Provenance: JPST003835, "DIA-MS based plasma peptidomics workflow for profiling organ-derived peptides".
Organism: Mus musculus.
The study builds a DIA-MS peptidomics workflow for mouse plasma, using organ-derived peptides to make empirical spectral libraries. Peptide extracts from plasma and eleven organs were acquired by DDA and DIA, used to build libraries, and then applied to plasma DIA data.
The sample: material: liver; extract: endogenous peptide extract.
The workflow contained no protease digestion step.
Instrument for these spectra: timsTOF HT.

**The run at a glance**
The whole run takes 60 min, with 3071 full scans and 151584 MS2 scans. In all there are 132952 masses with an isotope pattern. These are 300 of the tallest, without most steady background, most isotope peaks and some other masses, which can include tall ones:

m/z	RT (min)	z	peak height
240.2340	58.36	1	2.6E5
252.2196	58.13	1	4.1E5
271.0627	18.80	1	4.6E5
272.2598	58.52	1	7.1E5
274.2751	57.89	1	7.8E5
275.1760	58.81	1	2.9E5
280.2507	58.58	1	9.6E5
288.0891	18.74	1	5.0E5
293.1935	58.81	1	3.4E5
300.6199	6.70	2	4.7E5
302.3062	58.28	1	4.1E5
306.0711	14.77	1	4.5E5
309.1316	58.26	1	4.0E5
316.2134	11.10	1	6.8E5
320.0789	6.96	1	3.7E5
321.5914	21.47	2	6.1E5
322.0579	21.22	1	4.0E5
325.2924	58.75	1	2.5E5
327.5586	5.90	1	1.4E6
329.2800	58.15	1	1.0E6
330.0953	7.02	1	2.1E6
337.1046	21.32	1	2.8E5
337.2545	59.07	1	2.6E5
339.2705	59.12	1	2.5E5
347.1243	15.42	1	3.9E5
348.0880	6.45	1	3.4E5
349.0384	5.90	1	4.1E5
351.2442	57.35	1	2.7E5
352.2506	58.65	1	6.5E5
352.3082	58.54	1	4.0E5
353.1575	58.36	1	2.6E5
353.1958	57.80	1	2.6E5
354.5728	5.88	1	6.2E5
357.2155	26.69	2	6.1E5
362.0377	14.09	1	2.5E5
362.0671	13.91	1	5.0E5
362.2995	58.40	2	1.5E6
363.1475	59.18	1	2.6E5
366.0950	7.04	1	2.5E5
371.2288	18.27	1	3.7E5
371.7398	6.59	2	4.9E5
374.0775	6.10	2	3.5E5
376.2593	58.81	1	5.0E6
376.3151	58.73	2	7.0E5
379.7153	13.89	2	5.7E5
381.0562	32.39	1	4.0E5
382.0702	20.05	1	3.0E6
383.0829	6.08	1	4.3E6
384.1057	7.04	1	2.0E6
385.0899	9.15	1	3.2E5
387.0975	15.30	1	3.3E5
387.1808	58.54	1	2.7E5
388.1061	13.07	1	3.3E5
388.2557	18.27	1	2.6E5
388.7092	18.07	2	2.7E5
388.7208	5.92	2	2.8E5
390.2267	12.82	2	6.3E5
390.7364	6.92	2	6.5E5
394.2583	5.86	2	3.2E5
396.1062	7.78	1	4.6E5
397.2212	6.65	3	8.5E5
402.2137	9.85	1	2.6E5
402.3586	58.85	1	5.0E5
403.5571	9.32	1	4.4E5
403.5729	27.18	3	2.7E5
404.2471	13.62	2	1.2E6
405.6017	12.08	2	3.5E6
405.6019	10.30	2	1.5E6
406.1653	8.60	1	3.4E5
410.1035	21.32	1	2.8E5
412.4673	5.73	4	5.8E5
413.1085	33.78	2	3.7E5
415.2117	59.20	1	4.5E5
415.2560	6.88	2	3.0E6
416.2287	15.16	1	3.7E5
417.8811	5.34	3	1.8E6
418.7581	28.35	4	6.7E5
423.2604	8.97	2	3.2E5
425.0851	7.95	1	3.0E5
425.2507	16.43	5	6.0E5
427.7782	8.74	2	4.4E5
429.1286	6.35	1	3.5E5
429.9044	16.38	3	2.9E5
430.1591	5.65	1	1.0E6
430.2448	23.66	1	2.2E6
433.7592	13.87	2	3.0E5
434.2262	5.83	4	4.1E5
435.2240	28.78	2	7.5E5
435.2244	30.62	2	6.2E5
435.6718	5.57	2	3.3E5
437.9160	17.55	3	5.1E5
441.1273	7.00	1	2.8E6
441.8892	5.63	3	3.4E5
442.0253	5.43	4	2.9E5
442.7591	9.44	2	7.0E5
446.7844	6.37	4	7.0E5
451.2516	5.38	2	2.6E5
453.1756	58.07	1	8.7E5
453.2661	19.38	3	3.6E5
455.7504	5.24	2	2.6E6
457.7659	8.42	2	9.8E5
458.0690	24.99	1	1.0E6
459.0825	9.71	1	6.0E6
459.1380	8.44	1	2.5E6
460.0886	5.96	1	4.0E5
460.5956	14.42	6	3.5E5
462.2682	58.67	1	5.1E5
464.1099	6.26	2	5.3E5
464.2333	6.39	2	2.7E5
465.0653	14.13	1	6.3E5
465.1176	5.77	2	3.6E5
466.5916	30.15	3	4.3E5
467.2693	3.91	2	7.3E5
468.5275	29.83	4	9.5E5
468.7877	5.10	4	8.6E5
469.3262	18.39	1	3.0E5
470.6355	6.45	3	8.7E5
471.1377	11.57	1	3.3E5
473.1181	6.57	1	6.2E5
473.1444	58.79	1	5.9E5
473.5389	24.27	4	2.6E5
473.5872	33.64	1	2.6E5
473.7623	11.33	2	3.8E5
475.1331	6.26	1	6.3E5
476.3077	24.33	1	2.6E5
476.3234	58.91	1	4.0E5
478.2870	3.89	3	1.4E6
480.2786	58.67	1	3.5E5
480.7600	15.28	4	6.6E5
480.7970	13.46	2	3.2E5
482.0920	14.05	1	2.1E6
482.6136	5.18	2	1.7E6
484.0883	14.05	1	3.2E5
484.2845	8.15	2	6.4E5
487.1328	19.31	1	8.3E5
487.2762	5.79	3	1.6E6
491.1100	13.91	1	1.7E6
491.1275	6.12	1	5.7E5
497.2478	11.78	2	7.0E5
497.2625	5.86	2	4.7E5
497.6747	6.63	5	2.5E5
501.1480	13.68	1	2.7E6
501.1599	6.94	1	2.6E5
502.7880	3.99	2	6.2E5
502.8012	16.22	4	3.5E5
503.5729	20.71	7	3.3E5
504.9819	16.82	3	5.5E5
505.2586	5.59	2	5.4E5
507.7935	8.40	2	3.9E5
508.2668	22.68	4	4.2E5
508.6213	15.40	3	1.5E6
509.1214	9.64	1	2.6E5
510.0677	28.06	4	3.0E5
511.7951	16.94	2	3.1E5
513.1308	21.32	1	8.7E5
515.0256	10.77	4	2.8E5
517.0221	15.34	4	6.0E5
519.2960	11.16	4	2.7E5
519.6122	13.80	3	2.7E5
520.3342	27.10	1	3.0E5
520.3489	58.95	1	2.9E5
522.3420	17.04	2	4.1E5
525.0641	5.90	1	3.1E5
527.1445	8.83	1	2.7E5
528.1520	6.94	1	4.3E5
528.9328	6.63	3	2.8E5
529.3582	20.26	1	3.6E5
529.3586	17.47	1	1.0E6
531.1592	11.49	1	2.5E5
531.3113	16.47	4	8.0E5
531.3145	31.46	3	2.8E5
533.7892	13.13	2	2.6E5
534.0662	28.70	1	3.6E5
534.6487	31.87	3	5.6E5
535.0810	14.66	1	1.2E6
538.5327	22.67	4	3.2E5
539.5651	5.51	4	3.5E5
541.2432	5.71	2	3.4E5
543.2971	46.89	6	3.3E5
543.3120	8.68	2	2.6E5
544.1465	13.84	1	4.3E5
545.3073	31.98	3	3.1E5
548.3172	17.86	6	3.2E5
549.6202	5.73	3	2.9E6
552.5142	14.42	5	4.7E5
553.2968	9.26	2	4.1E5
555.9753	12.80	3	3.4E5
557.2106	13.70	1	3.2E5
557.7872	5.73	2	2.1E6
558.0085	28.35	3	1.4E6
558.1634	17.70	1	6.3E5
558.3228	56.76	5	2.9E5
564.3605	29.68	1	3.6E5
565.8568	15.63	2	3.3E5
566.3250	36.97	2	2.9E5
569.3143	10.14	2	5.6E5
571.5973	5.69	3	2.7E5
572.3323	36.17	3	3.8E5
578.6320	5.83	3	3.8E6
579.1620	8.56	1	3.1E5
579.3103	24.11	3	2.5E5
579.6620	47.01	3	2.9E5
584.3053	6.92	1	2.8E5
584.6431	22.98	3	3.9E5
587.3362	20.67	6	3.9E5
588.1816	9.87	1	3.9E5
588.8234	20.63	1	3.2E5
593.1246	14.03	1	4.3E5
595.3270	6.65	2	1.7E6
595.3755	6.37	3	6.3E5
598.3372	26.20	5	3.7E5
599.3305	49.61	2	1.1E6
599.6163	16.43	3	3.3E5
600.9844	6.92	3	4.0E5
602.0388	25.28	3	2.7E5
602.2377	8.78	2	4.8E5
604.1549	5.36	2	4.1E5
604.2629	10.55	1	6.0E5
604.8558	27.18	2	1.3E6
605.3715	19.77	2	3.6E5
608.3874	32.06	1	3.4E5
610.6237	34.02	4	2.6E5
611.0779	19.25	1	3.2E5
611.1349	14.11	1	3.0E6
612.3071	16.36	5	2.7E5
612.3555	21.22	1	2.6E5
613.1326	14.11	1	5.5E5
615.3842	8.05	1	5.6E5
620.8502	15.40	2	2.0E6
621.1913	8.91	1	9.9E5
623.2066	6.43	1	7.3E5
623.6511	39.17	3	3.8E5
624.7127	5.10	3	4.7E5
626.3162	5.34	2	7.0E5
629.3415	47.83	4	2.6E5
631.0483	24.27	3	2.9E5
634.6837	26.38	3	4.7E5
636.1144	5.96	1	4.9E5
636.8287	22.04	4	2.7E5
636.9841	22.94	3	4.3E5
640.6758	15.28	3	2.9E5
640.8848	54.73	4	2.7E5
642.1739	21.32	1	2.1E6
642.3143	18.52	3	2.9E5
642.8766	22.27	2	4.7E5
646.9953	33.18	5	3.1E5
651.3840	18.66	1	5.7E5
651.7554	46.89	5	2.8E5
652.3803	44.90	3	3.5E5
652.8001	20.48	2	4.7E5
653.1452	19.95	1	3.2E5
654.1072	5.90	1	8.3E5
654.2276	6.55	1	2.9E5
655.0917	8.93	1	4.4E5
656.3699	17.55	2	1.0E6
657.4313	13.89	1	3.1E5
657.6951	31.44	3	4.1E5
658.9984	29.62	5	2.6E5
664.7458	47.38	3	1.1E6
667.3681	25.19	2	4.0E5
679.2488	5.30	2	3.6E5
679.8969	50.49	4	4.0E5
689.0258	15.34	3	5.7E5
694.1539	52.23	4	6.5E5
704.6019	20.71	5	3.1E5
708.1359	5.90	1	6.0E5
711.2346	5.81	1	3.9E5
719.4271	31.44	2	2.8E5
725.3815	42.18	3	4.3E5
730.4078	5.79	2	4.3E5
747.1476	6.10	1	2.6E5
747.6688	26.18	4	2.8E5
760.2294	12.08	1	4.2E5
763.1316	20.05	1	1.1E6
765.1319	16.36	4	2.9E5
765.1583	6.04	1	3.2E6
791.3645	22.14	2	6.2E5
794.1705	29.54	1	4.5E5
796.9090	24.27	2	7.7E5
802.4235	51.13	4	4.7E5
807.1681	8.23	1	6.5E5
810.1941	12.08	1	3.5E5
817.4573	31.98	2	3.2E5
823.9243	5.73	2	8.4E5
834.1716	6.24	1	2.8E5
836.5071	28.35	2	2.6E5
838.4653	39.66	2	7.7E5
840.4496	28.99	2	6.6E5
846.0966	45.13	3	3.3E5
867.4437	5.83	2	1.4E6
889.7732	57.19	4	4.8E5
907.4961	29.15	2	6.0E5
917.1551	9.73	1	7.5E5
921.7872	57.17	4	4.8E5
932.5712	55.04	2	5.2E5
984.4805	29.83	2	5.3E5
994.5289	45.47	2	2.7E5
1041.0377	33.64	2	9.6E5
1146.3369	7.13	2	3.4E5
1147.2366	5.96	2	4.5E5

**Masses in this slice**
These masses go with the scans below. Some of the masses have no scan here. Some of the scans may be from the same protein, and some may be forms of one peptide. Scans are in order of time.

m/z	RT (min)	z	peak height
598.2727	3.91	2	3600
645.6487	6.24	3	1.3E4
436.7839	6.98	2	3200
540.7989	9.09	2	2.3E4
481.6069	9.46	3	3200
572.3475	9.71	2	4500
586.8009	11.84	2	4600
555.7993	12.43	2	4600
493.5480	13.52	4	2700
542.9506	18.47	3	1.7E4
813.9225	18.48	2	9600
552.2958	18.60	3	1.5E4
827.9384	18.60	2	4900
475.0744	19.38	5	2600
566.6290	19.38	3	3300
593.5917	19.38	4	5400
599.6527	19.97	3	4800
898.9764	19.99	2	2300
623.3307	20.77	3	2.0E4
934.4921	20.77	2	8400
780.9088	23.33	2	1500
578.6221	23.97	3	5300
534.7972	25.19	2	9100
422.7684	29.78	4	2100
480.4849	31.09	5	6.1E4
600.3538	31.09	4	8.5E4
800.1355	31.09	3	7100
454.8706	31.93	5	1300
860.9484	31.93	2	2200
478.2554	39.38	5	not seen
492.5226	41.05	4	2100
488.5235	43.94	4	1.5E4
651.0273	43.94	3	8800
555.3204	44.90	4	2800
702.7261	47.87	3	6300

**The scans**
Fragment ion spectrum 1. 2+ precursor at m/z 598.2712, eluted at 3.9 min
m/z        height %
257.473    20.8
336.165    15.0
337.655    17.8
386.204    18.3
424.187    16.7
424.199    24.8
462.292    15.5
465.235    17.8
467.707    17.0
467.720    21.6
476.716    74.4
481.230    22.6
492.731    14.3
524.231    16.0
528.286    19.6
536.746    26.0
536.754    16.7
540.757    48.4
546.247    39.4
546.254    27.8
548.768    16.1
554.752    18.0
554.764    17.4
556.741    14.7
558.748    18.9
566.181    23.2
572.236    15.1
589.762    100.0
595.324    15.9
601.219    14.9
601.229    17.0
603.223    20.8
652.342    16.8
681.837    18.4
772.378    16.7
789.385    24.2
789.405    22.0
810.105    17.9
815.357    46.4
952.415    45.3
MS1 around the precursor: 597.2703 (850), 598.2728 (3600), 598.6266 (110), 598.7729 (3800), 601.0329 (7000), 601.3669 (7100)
Shortlist: {"DKHTLGHGDES": 0.99}
From: Ferritin heavy chain (Fth1, P09528)
Peak assignments:
  589.762 precursor-NH3^2
  476.716 y9^2
  540.757 y10^2
  815.357 y8
  952.415 y9
  536.746 b10-H2O^2
  481.230 b9^2
  789.405 b7
  386.204 b7-H2O^2
  467.707 y9-H2O^2
  652.342 b6
  772.378 b7-NH3
  595.324 b5
  601.219 y6

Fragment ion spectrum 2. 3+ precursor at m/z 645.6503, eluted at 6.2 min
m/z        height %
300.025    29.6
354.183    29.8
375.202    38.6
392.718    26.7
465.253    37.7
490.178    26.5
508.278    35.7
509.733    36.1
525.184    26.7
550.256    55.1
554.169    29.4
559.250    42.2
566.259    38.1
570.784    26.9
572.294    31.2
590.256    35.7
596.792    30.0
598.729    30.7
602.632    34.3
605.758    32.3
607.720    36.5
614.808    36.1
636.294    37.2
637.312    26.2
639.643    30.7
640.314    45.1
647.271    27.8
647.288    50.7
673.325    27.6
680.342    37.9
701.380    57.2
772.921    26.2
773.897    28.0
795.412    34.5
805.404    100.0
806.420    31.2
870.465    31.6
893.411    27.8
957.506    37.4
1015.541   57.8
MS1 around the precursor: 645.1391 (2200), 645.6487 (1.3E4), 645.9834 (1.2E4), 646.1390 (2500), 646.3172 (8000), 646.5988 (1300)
Shortlist: {"(+42.01)-SESGSKSSQPLASKQEKD": 0.90}
From: High mobility group protein HMG-I/HMG-Y (Hmga1, P17095)
Peak assignments:
  805.404 y7
  1015.541 y9
  636.294 b13-NH3^2
  508.278 y9^2
  795.412 y15^2
  602.632 y17^3
  639.643 precursor-H2O^3
  490.178 b5

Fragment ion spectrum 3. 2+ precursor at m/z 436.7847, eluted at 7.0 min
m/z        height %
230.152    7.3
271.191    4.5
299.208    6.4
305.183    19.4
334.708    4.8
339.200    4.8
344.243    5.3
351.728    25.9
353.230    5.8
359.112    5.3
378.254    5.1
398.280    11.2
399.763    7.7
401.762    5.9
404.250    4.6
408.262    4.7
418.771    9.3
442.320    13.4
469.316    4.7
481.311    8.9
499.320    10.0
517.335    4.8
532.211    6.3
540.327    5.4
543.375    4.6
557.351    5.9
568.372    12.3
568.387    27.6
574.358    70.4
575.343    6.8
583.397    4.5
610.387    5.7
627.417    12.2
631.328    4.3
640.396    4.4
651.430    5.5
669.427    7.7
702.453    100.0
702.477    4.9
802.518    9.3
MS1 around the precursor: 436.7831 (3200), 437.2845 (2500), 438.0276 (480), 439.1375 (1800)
Shortlist: {"AVKGLVTKG": 0.99}
From: Transketolase (Tkt, P40142)
Peak assignments:
  702.453 y7
  574.358 y6
  568.387 b6
  351.728 y7^2
  305.183 y3
  398.280 int VKGL
  499.320 y5-H2O
  669.427 b7
  230.152 int TK
  299.208 b3
  651.430 b7-H2O
  517.335 y5
  339.200 b4-NH3
  469.316 b5
  404.250 y4

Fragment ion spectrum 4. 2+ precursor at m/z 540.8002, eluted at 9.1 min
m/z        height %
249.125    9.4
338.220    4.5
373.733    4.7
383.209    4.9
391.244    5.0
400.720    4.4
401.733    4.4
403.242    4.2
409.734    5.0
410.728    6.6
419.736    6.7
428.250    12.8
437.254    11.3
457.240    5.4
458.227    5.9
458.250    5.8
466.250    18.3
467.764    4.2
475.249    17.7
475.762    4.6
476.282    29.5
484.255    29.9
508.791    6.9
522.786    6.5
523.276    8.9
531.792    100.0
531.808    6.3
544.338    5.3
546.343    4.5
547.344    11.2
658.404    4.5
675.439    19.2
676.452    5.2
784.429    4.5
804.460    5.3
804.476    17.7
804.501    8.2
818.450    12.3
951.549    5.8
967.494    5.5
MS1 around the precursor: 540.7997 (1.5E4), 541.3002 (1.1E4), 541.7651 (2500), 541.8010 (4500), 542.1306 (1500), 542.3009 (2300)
Shortlist: {"EFEKRKML": 0.99}
From: Succinate--CoA ligase [ADP/GDP-forming] subunit alpha, mitochondrial (Suclg1, Q9WUM5)
Peak assignments:
  531.792 precursor-H2O^2
  476.282 y7^2
  675.439 y5
  466.250 b7-H2O^2
  804.476 y6
  475.249 b7^2
  818.450 b6
  547.344 y4
  249.125 a2
  951.549 y7
  409.734 b6^2
  391.244 y3
  338.220 y5^2
  658.404 y5-NH3
  400.720 b6-H2O^2
  467.764 y7-NH3^2

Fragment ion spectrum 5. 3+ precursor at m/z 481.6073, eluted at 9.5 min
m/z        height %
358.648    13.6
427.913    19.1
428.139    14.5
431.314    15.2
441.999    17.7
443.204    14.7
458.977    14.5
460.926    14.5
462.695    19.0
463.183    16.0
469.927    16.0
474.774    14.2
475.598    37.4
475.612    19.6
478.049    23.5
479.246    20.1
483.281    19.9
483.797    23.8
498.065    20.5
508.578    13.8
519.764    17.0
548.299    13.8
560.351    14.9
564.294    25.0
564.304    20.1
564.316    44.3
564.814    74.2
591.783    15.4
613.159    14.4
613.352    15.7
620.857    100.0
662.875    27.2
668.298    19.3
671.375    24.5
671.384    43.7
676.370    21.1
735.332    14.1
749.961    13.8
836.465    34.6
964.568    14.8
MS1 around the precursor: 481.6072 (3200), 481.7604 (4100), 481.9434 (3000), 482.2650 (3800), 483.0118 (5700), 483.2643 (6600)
Shortlist: {"TTIYKEFEKRK": 0.99}
From: Succinate--CoA ligase [ADP/GDP-forming] subunit alpha, mitochondrial (Suclg1, Q9WUM5)
Peak assignments:
  620.857 y9^2
  564.316 y8^2
  671.384 y10^2
  475.598 precursor-H2O^3
  836.465 y6
  662.875 y10-NH3^2
  479.246 b4
  431.314 y3
  560.351 y4
  964.568 y7

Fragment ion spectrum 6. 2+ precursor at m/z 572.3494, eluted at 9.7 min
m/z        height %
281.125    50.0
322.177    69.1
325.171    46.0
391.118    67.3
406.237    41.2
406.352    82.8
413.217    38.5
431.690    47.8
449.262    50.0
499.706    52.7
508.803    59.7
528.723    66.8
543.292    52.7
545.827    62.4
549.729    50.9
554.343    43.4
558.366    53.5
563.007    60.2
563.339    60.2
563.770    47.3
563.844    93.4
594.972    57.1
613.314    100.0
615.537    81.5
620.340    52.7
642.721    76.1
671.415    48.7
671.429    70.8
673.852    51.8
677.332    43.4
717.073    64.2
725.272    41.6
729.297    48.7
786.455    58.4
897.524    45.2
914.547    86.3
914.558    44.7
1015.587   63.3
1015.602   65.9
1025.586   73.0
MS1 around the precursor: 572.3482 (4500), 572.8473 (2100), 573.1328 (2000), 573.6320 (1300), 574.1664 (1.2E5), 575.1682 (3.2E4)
Shortlist: {"KTKDIVNGLR": 0.90}
From: F-actin-capping protein subunit beta (Capzb, P47757)
Peak assignments:
  563.844 precursor-NH3^2
  914.547 y8
  1015.587 y9
  563.339 precursor-H2O^2
  786.455 y7
  449.262 y8-NH3^2
  671.415 y6
  897.524 y8-NH3

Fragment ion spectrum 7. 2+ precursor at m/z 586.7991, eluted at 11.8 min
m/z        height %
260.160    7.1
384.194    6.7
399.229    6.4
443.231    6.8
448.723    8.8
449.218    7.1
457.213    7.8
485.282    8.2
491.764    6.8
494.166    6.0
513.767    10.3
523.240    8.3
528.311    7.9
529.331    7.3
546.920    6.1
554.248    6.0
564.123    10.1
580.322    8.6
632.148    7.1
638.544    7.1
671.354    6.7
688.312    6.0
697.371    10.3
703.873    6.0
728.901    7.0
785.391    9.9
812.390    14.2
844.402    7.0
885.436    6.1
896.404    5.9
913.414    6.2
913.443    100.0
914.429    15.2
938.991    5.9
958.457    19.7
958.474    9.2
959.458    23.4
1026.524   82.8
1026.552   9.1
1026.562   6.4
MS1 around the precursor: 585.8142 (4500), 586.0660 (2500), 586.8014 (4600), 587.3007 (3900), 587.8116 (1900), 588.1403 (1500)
Shortlist: {"TLNRPDSELQ": 0.99}
From: Alpha-1-antitrypsin 1-2 (Serpina1b, P22599) (or a close relative)
Peak assignments:
  913.443 b8
  1026.524 b9
  959.458 y8 13C
  958.457 y8
  697.371 b6
  513.767 b9^2
  485.282 b4
  260.160 y2
  844.402 y7
  384.194 b7-NH3^2
  885.436 a8
  688.312 y6
  896.404 b8-NH3

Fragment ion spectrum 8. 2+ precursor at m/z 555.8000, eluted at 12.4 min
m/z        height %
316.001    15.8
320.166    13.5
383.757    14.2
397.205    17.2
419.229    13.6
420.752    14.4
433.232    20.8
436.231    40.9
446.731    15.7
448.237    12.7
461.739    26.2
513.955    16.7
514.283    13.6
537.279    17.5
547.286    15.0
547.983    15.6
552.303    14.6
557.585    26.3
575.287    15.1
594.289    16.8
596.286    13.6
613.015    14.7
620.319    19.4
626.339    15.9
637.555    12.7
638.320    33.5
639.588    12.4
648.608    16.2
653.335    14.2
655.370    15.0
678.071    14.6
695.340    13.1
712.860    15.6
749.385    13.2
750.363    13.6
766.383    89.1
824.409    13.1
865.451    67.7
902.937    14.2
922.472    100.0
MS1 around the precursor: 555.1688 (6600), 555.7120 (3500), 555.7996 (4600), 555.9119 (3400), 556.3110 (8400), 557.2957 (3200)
Shortlist: {"AVHQTTQVGLG": 0.99}
From: Succinate--CoA ligase [ADP/GDP-forming] subunit alpha, mitochondrial (Suclg1, Q9WUM5)
Peak assignments:
  922.472 b9
  766.383 b7
  865.451 b8
  436.231 b4
  638.320 b6
  461.739 b9^2
  433.232 b8^2
  620.319 b6-H2O
  537.279 b5
  547.286 precursor-NH3^2

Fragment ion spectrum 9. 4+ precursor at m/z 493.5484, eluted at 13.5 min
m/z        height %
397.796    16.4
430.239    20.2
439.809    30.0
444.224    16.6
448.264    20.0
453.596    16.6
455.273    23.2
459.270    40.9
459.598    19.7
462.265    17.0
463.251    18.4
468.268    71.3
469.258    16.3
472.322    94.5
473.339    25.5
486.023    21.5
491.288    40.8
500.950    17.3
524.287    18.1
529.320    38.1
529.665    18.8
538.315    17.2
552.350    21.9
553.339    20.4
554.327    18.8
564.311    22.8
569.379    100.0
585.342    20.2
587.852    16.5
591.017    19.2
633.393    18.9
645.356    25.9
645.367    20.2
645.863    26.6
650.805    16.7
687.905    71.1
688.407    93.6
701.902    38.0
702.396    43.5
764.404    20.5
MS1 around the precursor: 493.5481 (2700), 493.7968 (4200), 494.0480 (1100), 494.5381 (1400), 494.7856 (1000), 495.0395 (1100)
Shortlist: {"SINRYERKKNLPLALR": 0.90}
From: Alpha-1,3/1,6-mannosyltransferase ALG2 (Alg2, Q9DBE8)
Peak assignments:
  569.379 y5
  472.322 y4
  468.268 b11^3
  701.902 b11^2
  645.863 b10^2 13C
  645.356 b10^2
  552.350 y5-NH3
  591.017 y14^3
  524.287 b8^2
  538.315 b13^3

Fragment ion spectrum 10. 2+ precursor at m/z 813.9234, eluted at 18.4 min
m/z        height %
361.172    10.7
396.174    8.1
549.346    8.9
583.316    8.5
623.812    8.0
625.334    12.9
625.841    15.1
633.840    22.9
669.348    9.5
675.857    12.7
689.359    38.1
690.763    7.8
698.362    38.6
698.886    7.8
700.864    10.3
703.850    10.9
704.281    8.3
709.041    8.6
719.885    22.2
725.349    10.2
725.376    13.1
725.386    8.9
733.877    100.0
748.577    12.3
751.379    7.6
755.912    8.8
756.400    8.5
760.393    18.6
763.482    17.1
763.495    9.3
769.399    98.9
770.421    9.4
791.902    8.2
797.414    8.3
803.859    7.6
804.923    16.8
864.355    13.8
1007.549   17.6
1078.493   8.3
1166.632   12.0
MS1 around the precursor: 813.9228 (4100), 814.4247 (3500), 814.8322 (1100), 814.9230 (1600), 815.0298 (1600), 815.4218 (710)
Shortlist: {"HKAVLTIDETGTEAAA": 0.99}
From: Alpha-1-antitrypsin 1-2 (Serpina1b, P22599) (or a close relative)
Peak assignments:
  733.877 b14^2
  769.399 b15^2
  698.362 b13^2
  689.359 b13-H2O^2
  633.840 b12^2
  760.393 b15-H2O^2
  1007.549 b9
  763.482 b7
  804.923 precursor-H2O^2
  864.355 y9
  361.172 y4
  549.346 b5
  583.316 b11^2
  1078.493 y11

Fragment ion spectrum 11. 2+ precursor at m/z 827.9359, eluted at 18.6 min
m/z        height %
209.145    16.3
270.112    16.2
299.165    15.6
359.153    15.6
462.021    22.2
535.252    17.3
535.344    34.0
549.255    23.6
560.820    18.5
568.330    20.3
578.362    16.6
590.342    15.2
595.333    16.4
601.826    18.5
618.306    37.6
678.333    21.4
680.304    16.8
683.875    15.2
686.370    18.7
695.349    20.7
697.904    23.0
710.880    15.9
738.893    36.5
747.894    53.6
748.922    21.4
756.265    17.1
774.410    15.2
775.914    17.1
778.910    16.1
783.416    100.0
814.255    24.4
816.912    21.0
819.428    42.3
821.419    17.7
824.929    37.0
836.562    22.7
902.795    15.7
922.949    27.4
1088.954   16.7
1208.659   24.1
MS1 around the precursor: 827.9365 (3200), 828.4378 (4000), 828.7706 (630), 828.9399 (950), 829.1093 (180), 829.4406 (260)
Shortlist: {"VHKAVLTIDETGTEAA": 0.90}
From: Alpha-1-antitrypsin 1-2 (Serpina1b, P22599) (or a close relative)
Peak assignments:
  783.416 b15^2
  747.894 b14^2
  819.428 precursor-NH3^2
  738.893 b14-H2O^2
  535.344 b5
  549.255 y6
  595.333 b11-H2O^2
  774.410 b15-H2O^2

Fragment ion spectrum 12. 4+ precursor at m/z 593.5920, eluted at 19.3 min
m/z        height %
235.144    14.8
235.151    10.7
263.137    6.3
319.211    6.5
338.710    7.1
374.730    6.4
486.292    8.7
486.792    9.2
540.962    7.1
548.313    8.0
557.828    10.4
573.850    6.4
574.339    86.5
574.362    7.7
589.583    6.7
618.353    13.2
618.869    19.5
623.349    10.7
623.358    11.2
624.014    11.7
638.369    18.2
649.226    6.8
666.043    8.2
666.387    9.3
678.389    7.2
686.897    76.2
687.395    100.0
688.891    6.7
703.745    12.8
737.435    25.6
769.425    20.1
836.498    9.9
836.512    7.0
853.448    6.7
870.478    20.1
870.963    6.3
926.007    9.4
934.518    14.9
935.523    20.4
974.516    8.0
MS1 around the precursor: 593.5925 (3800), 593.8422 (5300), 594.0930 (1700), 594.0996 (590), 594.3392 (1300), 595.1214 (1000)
Shortlist: {"YVIKKGFYPQPTPRALRTVH": 0.90}
From: Estradiol 17-beta-dehydrogenase 2 (Hsd17b2, P51658)
Peak assignments:
  687.395 y12^2 13C
  574.339 y10^2
  686.897 y12^2
  870.478 y15^2
  638.369 y11^2
  934.518 y16^2
  235.144 a2
  703.745 y18^3
  623.349 y16^3
  836.498 b7
  926.007 y16-NH3^2
  666.043 y17^3
  678.389 y12-NH3^2
  263.137 b2

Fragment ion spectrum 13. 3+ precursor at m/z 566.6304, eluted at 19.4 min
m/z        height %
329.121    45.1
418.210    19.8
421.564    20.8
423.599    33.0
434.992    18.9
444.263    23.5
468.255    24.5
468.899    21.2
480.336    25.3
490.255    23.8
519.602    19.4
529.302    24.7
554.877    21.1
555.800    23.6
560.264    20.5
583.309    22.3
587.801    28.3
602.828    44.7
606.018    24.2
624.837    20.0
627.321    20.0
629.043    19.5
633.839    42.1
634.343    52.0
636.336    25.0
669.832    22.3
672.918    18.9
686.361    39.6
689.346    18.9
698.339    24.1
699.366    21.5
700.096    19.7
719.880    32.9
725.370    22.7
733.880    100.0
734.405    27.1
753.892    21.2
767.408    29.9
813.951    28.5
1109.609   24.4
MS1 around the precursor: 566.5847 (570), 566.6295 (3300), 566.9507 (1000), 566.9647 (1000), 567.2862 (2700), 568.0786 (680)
Relative to scan 10, this peptide measures about 71.04 Da heavier. Shared peaks include scan 10's b11^2, b12^2 and b14^2.
Shortlist: {"HKAVLTIDETGTEAAAA": 0.60}
From: Alpha-1-antitrypsin 1-2 (Serpina1b, P22599) (or a close relative), if the peptide is right
Peak assignments:
  733.880 b14^2
  634.343 b12^2 13C
  633.839 b12^2
  725.370 b14-NH3^2
  583.309 b11^2
  624.837 b12-H2O^2
  689.346 b13-H2O^2

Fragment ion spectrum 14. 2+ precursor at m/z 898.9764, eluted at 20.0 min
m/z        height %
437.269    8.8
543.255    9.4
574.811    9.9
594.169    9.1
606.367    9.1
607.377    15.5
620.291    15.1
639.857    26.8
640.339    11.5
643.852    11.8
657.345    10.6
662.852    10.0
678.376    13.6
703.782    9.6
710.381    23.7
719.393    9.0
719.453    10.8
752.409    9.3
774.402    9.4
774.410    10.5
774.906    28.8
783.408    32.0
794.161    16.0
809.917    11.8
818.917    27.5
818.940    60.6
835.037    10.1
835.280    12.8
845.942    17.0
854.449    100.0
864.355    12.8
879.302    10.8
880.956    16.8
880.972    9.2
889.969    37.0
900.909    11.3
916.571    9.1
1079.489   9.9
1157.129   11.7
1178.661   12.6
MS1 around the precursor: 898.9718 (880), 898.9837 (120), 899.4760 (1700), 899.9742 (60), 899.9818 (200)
Compared with scan 10, the neutral mass is about 170.11 Da heavier. The peaks in common include that scan's y9. Moved by the same mass, divided by the ion's charge: scan 10's b5 to 719.453 (b7 here), b13^2 to 783.408 (b15^2 here), b14^2 to 818.940 (b16^2 here), b15^2 to 854.449 (b17^2 here).
Shortlist: {"AVHKAVLTIDETGTEAAA": 0.90}
From: Alpha-1-antitrypsin 1-2 (Serpina1b, P22599) (or a close relative)
Peak assignments:
  854.449 b17^2
  818.940 b16^2
  889.969 precursor-H2O^2
  783.408 b15^2
  774.906 b15-NH3^2
  639.857 b12^2
  710.381 b14-NH3^2
  845.942 b17-NH3^2
  620.291 y7
  864.355 y9
  809.917 b16-H2O^2
  719.453 b7
  774.410 b15-H2O^2
  916.571 b9-NH3
  606.367 b6

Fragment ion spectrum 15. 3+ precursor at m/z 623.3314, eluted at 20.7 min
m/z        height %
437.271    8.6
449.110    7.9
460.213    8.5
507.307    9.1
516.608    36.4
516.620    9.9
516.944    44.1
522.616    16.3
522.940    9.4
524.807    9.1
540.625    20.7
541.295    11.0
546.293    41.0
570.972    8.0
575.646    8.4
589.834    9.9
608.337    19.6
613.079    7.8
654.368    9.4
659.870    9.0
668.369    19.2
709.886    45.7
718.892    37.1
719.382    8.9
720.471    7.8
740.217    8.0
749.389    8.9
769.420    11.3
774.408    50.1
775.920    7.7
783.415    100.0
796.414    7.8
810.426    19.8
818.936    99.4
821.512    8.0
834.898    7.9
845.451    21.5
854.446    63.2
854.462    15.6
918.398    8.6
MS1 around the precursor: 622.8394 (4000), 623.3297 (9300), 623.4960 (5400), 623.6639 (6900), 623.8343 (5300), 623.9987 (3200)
Compared with scan 14, this peptide measures about 71.03 Da heavier. Recurring here: that scan's b15^2, b16^2 and b17^2.
Shortlist: {"AVHKAVLTIDETGTEAAAA": 0.90}
From: Alpha-1-antitrypsin 1-2 (Serpina1b, P22599) (or a close relative)
Peak assignments:
  783.415 b15^2
  818.936 b16^2
  854.446 b17^2
  774.408 b15-H2O^2
  709.886 b14-H2O^2
  718.892 b14^2
  845.451 b17-H2O^2
  810.426 b16-NH3^2
  668.369 b13^2
  507.307 b5
  524.807 b10^2

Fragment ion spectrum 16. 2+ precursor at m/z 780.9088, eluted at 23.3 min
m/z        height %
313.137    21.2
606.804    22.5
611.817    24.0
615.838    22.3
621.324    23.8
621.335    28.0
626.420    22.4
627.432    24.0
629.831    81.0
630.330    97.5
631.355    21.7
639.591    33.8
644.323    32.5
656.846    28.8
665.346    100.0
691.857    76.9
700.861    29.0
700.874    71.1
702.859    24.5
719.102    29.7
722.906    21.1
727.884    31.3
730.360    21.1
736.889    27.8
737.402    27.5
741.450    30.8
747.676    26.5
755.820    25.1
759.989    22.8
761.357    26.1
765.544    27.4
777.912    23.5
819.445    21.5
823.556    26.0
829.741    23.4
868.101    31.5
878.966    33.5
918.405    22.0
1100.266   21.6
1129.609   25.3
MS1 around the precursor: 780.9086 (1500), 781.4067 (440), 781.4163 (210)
Relative to scan 15, this peptide measures about 307.17 Da lighter. Shifted by that mass, divided by the ion's charge: that scan's b15^2 to 629.831 (b12^2 here), b16^2 to 665.346 (b13^2 here), b17^2 to 700.861 (b14^2 here).
Shortlist: {"KAVLTIDETGTEAAAA": 0.90}
From: Alpha-1-antitrypsin 1-2 (Serpina1b, P22599) (or a close relative)
Peak assignments:
  665.346 b13^2
  630.330 b12^2 13C
  629.831 b12^2
  691.857 b14-H2O^2
  741.450 b7
  700.861 b14^2
  1129.609 b11
  621.324 b12-NH3^2
  626.420 b6

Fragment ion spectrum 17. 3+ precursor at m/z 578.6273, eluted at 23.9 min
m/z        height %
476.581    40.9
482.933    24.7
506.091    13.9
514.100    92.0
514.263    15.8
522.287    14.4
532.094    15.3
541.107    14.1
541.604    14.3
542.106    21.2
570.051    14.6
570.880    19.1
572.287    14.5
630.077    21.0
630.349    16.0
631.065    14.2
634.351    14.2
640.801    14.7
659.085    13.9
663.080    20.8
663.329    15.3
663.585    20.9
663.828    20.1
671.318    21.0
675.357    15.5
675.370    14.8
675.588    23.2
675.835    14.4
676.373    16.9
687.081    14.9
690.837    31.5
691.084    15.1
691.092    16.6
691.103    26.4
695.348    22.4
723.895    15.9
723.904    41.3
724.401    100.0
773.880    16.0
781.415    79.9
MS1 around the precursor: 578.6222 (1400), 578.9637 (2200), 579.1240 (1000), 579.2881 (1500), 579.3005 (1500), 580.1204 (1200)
Shortlist: no peptide assigned

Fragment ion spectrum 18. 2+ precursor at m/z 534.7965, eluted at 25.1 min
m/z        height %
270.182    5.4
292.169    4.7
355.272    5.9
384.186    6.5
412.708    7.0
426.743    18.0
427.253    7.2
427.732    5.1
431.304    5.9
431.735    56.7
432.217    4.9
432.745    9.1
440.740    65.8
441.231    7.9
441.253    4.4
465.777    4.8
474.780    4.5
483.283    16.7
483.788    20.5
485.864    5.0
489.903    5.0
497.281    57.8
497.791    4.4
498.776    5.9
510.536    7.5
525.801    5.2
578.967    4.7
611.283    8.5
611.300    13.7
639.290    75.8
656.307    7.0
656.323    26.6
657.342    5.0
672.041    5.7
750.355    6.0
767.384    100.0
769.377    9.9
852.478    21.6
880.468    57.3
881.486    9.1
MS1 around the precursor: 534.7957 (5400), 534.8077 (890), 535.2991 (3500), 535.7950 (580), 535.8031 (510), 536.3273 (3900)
Shortlist: {"GRDFYKILG": 0.98}
From: DnaJ homolog subfamily B member 11 (Dnajb11, Q99KV1)
Peak assignments:
  767.384 b6
  639.290 b5
  440.740 b7^2
  497.281 b8^2
  880.468 b7
  431.735 b7-H2O^2
  852.478 a7
  750.355 b6-NH3
  355.272 int KIL

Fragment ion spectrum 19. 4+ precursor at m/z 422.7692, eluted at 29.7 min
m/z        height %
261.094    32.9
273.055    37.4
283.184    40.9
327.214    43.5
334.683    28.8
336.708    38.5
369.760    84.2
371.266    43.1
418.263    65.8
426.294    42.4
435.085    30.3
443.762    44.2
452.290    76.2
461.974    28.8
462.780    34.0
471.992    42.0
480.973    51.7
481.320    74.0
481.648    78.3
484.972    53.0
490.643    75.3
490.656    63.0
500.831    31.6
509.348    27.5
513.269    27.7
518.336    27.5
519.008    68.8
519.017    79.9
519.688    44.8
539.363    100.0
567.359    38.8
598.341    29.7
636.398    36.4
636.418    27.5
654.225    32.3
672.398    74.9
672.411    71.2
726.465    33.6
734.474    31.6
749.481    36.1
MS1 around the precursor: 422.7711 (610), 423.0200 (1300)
Shortlist: {"RRLVQIHIPRLSIS": 0.90}
From: Alpha-1-antitrypsin 1-2 (Serpina1b, P22599)
Peak assignments:
  452.290 b7^2
  490.643 b12^3
  672.398 y6
  418.263 precursor-H2O^4
  327.214 b5^2
  426.294 b3
  567.359 int PRLSI
  336.708 y6^2
  636.398 b5-NH3
  749.481 b6-NH3
  726.465 b12-H2O^2

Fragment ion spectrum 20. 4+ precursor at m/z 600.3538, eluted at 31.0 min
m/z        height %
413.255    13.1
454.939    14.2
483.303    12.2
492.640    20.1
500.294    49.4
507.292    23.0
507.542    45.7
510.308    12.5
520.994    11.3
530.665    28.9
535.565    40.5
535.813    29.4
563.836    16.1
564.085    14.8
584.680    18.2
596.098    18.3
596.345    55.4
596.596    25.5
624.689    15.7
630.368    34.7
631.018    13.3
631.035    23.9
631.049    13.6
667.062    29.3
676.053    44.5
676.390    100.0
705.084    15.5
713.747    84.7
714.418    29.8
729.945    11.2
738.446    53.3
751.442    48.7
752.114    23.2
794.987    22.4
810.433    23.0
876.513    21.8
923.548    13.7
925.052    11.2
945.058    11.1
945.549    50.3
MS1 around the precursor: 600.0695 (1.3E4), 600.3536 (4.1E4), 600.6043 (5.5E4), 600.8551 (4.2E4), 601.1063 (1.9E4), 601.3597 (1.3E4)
Shortlist: {"(+42.01)-AEARKRRELLPLIYHHLLQ": 0.90}
From: Treacle protein (Tcof1, O08784)
Peak assignments:
  676.390 b16^3 13C
  713.747 b17^3
  738.446 b12^2
  751.442 b18^3
  676.053 b16^3
  630.368 b15^3
  810.433 y6
  794.987 b13^2
  876.513 b14^2
  492.640 b12^3
  596.098 precursor-NH3^4
  584.680 b14^3
  454.939 b11^3
  510.308 y4
  729.945 b12-NH3^2
  945.058 b15^2

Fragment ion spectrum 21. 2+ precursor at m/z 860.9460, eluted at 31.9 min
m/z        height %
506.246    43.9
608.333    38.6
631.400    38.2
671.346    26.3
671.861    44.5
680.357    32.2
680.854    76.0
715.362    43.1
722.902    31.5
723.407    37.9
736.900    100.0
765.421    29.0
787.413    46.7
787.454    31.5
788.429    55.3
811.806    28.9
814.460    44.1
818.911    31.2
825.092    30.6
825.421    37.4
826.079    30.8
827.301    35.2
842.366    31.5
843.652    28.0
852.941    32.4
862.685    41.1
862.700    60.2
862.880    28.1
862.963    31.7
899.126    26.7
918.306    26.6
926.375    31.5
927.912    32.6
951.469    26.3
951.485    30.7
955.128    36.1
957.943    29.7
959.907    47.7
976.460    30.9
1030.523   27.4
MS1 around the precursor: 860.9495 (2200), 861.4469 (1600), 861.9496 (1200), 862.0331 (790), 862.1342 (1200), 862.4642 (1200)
Shortlist: {"ITRIFNNGADLSGITE": 0.90}
From: Alpha-1-antitrypsin 1-2 (Serpina1b, P22599) (or a close relative)
Peak assignments:
  736.900 b14^2
  787.413 b15^2
  506.246 y5
  608.333 b11^2
  631.400 b5
  680.357 b13^2
  976.460 y10
  671.346 b13-H2O^2

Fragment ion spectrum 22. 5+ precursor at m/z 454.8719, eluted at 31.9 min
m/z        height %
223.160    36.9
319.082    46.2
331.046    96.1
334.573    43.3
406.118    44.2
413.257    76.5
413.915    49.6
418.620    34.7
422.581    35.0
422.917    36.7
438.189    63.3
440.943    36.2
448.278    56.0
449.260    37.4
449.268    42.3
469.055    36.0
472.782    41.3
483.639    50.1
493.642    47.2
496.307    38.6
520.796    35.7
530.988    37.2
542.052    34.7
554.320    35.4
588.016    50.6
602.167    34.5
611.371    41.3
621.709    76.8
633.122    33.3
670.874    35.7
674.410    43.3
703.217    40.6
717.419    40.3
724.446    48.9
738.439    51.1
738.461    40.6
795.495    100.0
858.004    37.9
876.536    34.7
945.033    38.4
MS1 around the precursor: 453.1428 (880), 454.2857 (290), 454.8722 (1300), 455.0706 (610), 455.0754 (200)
Shortlist: {"(+42.01)-AEARKRRELLPLIYHHLL": 0.60}
From: Treacle protein (Tcof1, O08784), if the peptide is right
Peak assignments:
  738.439 b12^2
  945.033 b15^2
  422.917 b10^3 13C
  422.581 b10^3

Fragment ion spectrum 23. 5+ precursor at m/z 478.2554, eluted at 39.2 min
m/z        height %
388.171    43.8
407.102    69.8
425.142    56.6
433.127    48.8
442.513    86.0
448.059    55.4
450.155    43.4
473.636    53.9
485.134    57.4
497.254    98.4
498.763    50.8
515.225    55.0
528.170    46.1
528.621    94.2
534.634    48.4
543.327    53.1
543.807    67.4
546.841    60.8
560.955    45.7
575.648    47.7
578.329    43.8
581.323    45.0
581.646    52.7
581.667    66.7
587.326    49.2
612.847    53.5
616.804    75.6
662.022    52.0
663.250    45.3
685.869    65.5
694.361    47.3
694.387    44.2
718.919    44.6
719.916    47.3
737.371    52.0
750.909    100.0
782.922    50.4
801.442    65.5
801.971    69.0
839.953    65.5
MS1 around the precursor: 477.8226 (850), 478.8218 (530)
Shortlist: {"MSPAQLGTTIYKEFEKRKM(+15.99)L": 0.90}
From: Succinate--CoA ligase [ADP/GDP-forming] subunit alpha, mitochondrial (Suclg1, Q9WUM5)
Peak assignments:
  750.909 y11^2
  685.869 y10-NH3^2
  801.442 y12^2
  515.225 b5
  612.847 y9^2
  587.326 y14^3
  534.634 y12^3
  694.361 y10^2
  718.919 y11-CH4SO^2

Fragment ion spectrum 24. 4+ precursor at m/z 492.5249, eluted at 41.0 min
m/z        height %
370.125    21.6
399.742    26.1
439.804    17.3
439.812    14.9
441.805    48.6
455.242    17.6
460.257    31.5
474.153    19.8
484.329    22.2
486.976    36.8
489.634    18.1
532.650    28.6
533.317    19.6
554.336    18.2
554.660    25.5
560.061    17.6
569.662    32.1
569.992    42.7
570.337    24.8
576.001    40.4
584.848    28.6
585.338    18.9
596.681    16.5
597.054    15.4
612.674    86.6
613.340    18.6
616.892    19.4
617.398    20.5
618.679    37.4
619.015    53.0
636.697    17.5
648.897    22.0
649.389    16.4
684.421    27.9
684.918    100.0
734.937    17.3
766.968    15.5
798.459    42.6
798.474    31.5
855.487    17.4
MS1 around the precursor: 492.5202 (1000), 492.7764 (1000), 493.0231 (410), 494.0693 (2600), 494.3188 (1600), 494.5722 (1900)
Shortlist: {"(+42.01)-AEEEVAKLEKHLM(+15.99)LLR": 0.90}
From: Rabankyrin-5 (Ankfy1, Q810B6)
Peak assignments:
  619.015 y15^3 13C
  798.459 y6
  618.679 y15^3
  798.474 y13^2
  532.650 y13^3
  584.848 y9^2
  684.421 y11^2
  399.742 y6^2
  484.329 y4-CH4SO
  648.897 y10^2
  489.634 y12^3

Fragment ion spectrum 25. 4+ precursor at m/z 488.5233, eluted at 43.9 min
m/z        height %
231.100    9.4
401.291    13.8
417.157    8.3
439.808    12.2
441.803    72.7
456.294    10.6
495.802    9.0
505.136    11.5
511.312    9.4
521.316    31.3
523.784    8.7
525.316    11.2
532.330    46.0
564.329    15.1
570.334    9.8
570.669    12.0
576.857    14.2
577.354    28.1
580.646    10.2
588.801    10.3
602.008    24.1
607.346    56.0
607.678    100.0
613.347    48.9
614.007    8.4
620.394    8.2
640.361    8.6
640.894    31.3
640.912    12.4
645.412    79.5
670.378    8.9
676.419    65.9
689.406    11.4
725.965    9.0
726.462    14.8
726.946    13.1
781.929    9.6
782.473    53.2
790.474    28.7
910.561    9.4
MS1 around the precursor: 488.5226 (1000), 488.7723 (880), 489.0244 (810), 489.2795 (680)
Against scan 24, the neutral mass is about 16.01 Da lighter. Moved by the same mass, divided by the ion's charge: that scan's y9^2 to 576.857, y10^2 to 640.894, y11^2 to 676.419, y13^2 to 790.474, y15^3 to 613.347.
Shortlist: {"(+42.01)-AEEEVAKLEKHLMLLR": 0.99}
From: Rabankyrin-5 (Ankfy1, Q810B6)
Peak assignments:
  645.412 y5
  676.419 y11^2
  782.473 y6
  613.347 y15^3
  532.330 y4
  640.894 y10^2
  790.474 y13^2
  576.857 y9^2
  401.291 y3
  570.669 y14^3 13C
  570.334 y14^3
  910.561 y7
  511.312 y8-H2O^2

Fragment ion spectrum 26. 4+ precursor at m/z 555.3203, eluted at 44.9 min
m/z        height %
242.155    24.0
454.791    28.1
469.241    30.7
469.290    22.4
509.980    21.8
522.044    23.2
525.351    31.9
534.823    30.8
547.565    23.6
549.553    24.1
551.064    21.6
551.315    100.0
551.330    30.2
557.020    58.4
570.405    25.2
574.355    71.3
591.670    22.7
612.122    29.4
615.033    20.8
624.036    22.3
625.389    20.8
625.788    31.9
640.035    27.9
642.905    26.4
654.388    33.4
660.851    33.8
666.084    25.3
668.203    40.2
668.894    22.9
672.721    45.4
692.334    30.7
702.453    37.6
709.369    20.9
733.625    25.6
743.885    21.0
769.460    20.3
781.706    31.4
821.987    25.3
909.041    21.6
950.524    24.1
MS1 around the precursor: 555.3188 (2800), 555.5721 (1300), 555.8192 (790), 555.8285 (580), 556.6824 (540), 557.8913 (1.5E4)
Shortlist: {"KMFGIDKDAIVQAVKGLVTKG": 0.60}
From: Transketolase (Tkt, P40142), if the peptide is right
Peak assignments:
  574.355 y6
  702.453 y7
  692.334 b6
  551.064 precursor-NH3^4
  709.369 b13^2

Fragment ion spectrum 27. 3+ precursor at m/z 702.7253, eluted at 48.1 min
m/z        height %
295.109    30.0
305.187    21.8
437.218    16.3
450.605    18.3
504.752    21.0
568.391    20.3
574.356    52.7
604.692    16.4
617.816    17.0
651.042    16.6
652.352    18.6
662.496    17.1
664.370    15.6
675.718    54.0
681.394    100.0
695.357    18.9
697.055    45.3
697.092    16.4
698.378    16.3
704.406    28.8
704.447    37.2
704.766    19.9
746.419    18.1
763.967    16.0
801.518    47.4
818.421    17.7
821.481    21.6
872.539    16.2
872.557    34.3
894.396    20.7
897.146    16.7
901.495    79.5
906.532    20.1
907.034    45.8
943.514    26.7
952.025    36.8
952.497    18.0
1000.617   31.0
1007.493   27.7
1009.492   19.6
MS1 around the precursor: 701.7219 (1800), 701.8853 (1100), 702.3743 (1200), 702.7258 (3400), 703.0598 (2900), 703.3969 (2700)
Shortlist: {"M(+15.99)FGIDKDAIVQAVKGLVTKG": 0.99}
From: Transketolase (Tkt, P40142)
Peak assignments:
  681.394 precursor-CH4SO^3
  901.495 b17^2
  574.356 y6
  801.518 y8
  697.055 precursor-NH3^3
  952.025 b18^2
  872.557 y9
  1000.617 y10
  295.109 b2
  1007.493 b9
  943.514 b18-NH3^2
  305.187 y3
  821.481 y16^2
  894.396 b8
  906.532 y18^2
  617.816 b11^2
  604.692 y18^3
  763.967 y15^2

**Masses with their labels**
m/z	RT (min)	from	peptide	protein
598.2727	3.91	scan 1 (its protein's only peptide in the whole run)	DKHTLGHGDES	Fth1 (rests on one peptide)
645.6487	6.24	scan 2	(+42.01)-SESGSKSSQPLASKQEKD	Hmga1
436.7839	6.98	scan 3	AVKGLVTKG	Tkt
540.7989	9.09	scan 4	EFEKRKML	Suclg1
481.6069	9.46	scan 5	TTIYKEFEKRK	Suclg1
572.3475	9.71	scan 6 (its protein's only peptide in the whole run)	KTKDIVNGLR	Capzb (rests on one peptide)
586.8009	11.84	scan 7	TLNRPDSELQ	Serpina1b (or a close relative)
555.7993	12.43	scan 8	AVHQTTQVGLG	Suclg1
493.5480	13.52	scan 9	SINRYERKKNLPLALR	Alg2
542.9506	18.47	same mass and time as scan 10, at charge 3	HKAVLTIDETGTEAAA	Serpina1b (or a close relative)
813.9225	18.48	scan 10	HKAVLTIDETGTEAAA	Serpina1b (or a close relative)
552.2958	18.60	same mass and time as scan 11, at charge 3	VHKAVLTIDETGTEAA	Serpina1b (or a close relative)
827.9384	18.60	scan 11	VHKAVLTIDETGTEAA	Serpina1b (or a close relative)
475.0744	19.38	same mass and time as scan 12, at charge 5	YVIKKGFYPQPTPRALRTVH	Hsd17b2
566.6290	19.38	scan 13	HKAVLTIDETGTEAAAA (uncertain)	Serpina1b (or a close relative), if the peptide is right
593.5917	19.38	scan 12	YVIKKGFYPQPTPRALRTVH	Hsd17b2
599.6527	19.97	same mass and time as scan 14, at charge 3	AVHKAVLTIDETGTEAAA	Serpina1b (or a close relative)
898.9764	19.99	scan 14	AVHKAVLTIDETGTEAAA	Serpina1b (or a close relative)
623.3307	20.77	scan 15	AVHKAVLTIDETGTEAAAA	Serpina1b (or a close relative)
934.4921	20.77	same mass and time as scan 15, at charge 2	AVHKAVLTIDETGTEAAAA	Serpina1b (or a close relative)
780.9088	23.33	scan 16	KAVLTIDETGTEAAAA	Serpina1b (or a close relative)
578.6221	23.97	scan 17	unknown	-
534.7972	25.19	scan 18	GRDFYKILG	Dnajb11
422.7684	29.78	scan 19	RRLVQIHIPRLSIS	Serpina1b
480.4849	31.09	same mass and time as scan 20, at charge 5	(+42.01)-AEARKRRELLPLIYHHLLQ	Tcof1
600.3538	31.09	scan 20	(+42.01)-AEARKRRELLPLIYHHLLQ	Tcof1
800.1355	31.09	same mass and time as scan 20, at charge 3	(+42.01)-AEARKRRELLPLIYHHLLQ	Tcof1
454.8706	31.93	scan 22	(+42.01)-AEARKRRELLPLIYHHLL (uncertain)	Tcof1, if the peptide is right
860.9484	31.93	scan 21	ITRIFNNGADLSGITE	Serpina1b (or a close relative)
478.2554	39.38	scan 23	MSPAQLGTTIYKEFEKRKM(+15.99)L	Suclg1
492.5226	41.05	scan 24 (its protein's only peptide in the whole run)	(+42.01)-AEEEVAKLEKHLM(+15.99)LLR	Ankfy1 (rests on one peptide)
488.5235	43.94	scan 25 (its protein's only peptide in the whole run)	(+42.01)-AEEEVAKLEKHLMLLR	Ankfy1 (rests on one peptide)
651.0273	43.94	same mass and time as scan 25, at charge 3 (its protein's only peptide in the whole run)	(+42.01)-AEEEVAKLEKHLMLLR	Ankfy1 (rests on one peptide)
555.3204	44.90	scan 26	KMFGIDKDAIVQAVKGLVTKG (uncertain)	Tkt, if the peptide is right
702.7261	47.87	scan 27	M(+15.99)FGIDKDAIVQAVKGLVTKG	Tkt

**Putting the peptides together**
- Scans 3 and 27: 2 peptides of Transketolase (Tkt, P40142). These scans cover residues 604-623 of its 623 residues. Scan 26 may belong here too.
- Scans 4, 5, 8 and 23: 4 peptides of Succinate--CoA ligase [ADP/GDP-forming] subunit alpha, mitochondrial (Suclg1, Q9WUM5). These scans cover residues 209-219 and 327-346 of its 346 residues.
- Scans 7, 10, 11, 14, 15, 16, 19 and 21: 8 peptides of Alpha-1-antitrypsin 1-2 (Serpina1b, P22599). These scans cover residues 120-129, 299-312, 326-341 and 351-369 of its 413 residues. 7 of the peptides could also come from a close relative. Scan 13 may belong here too.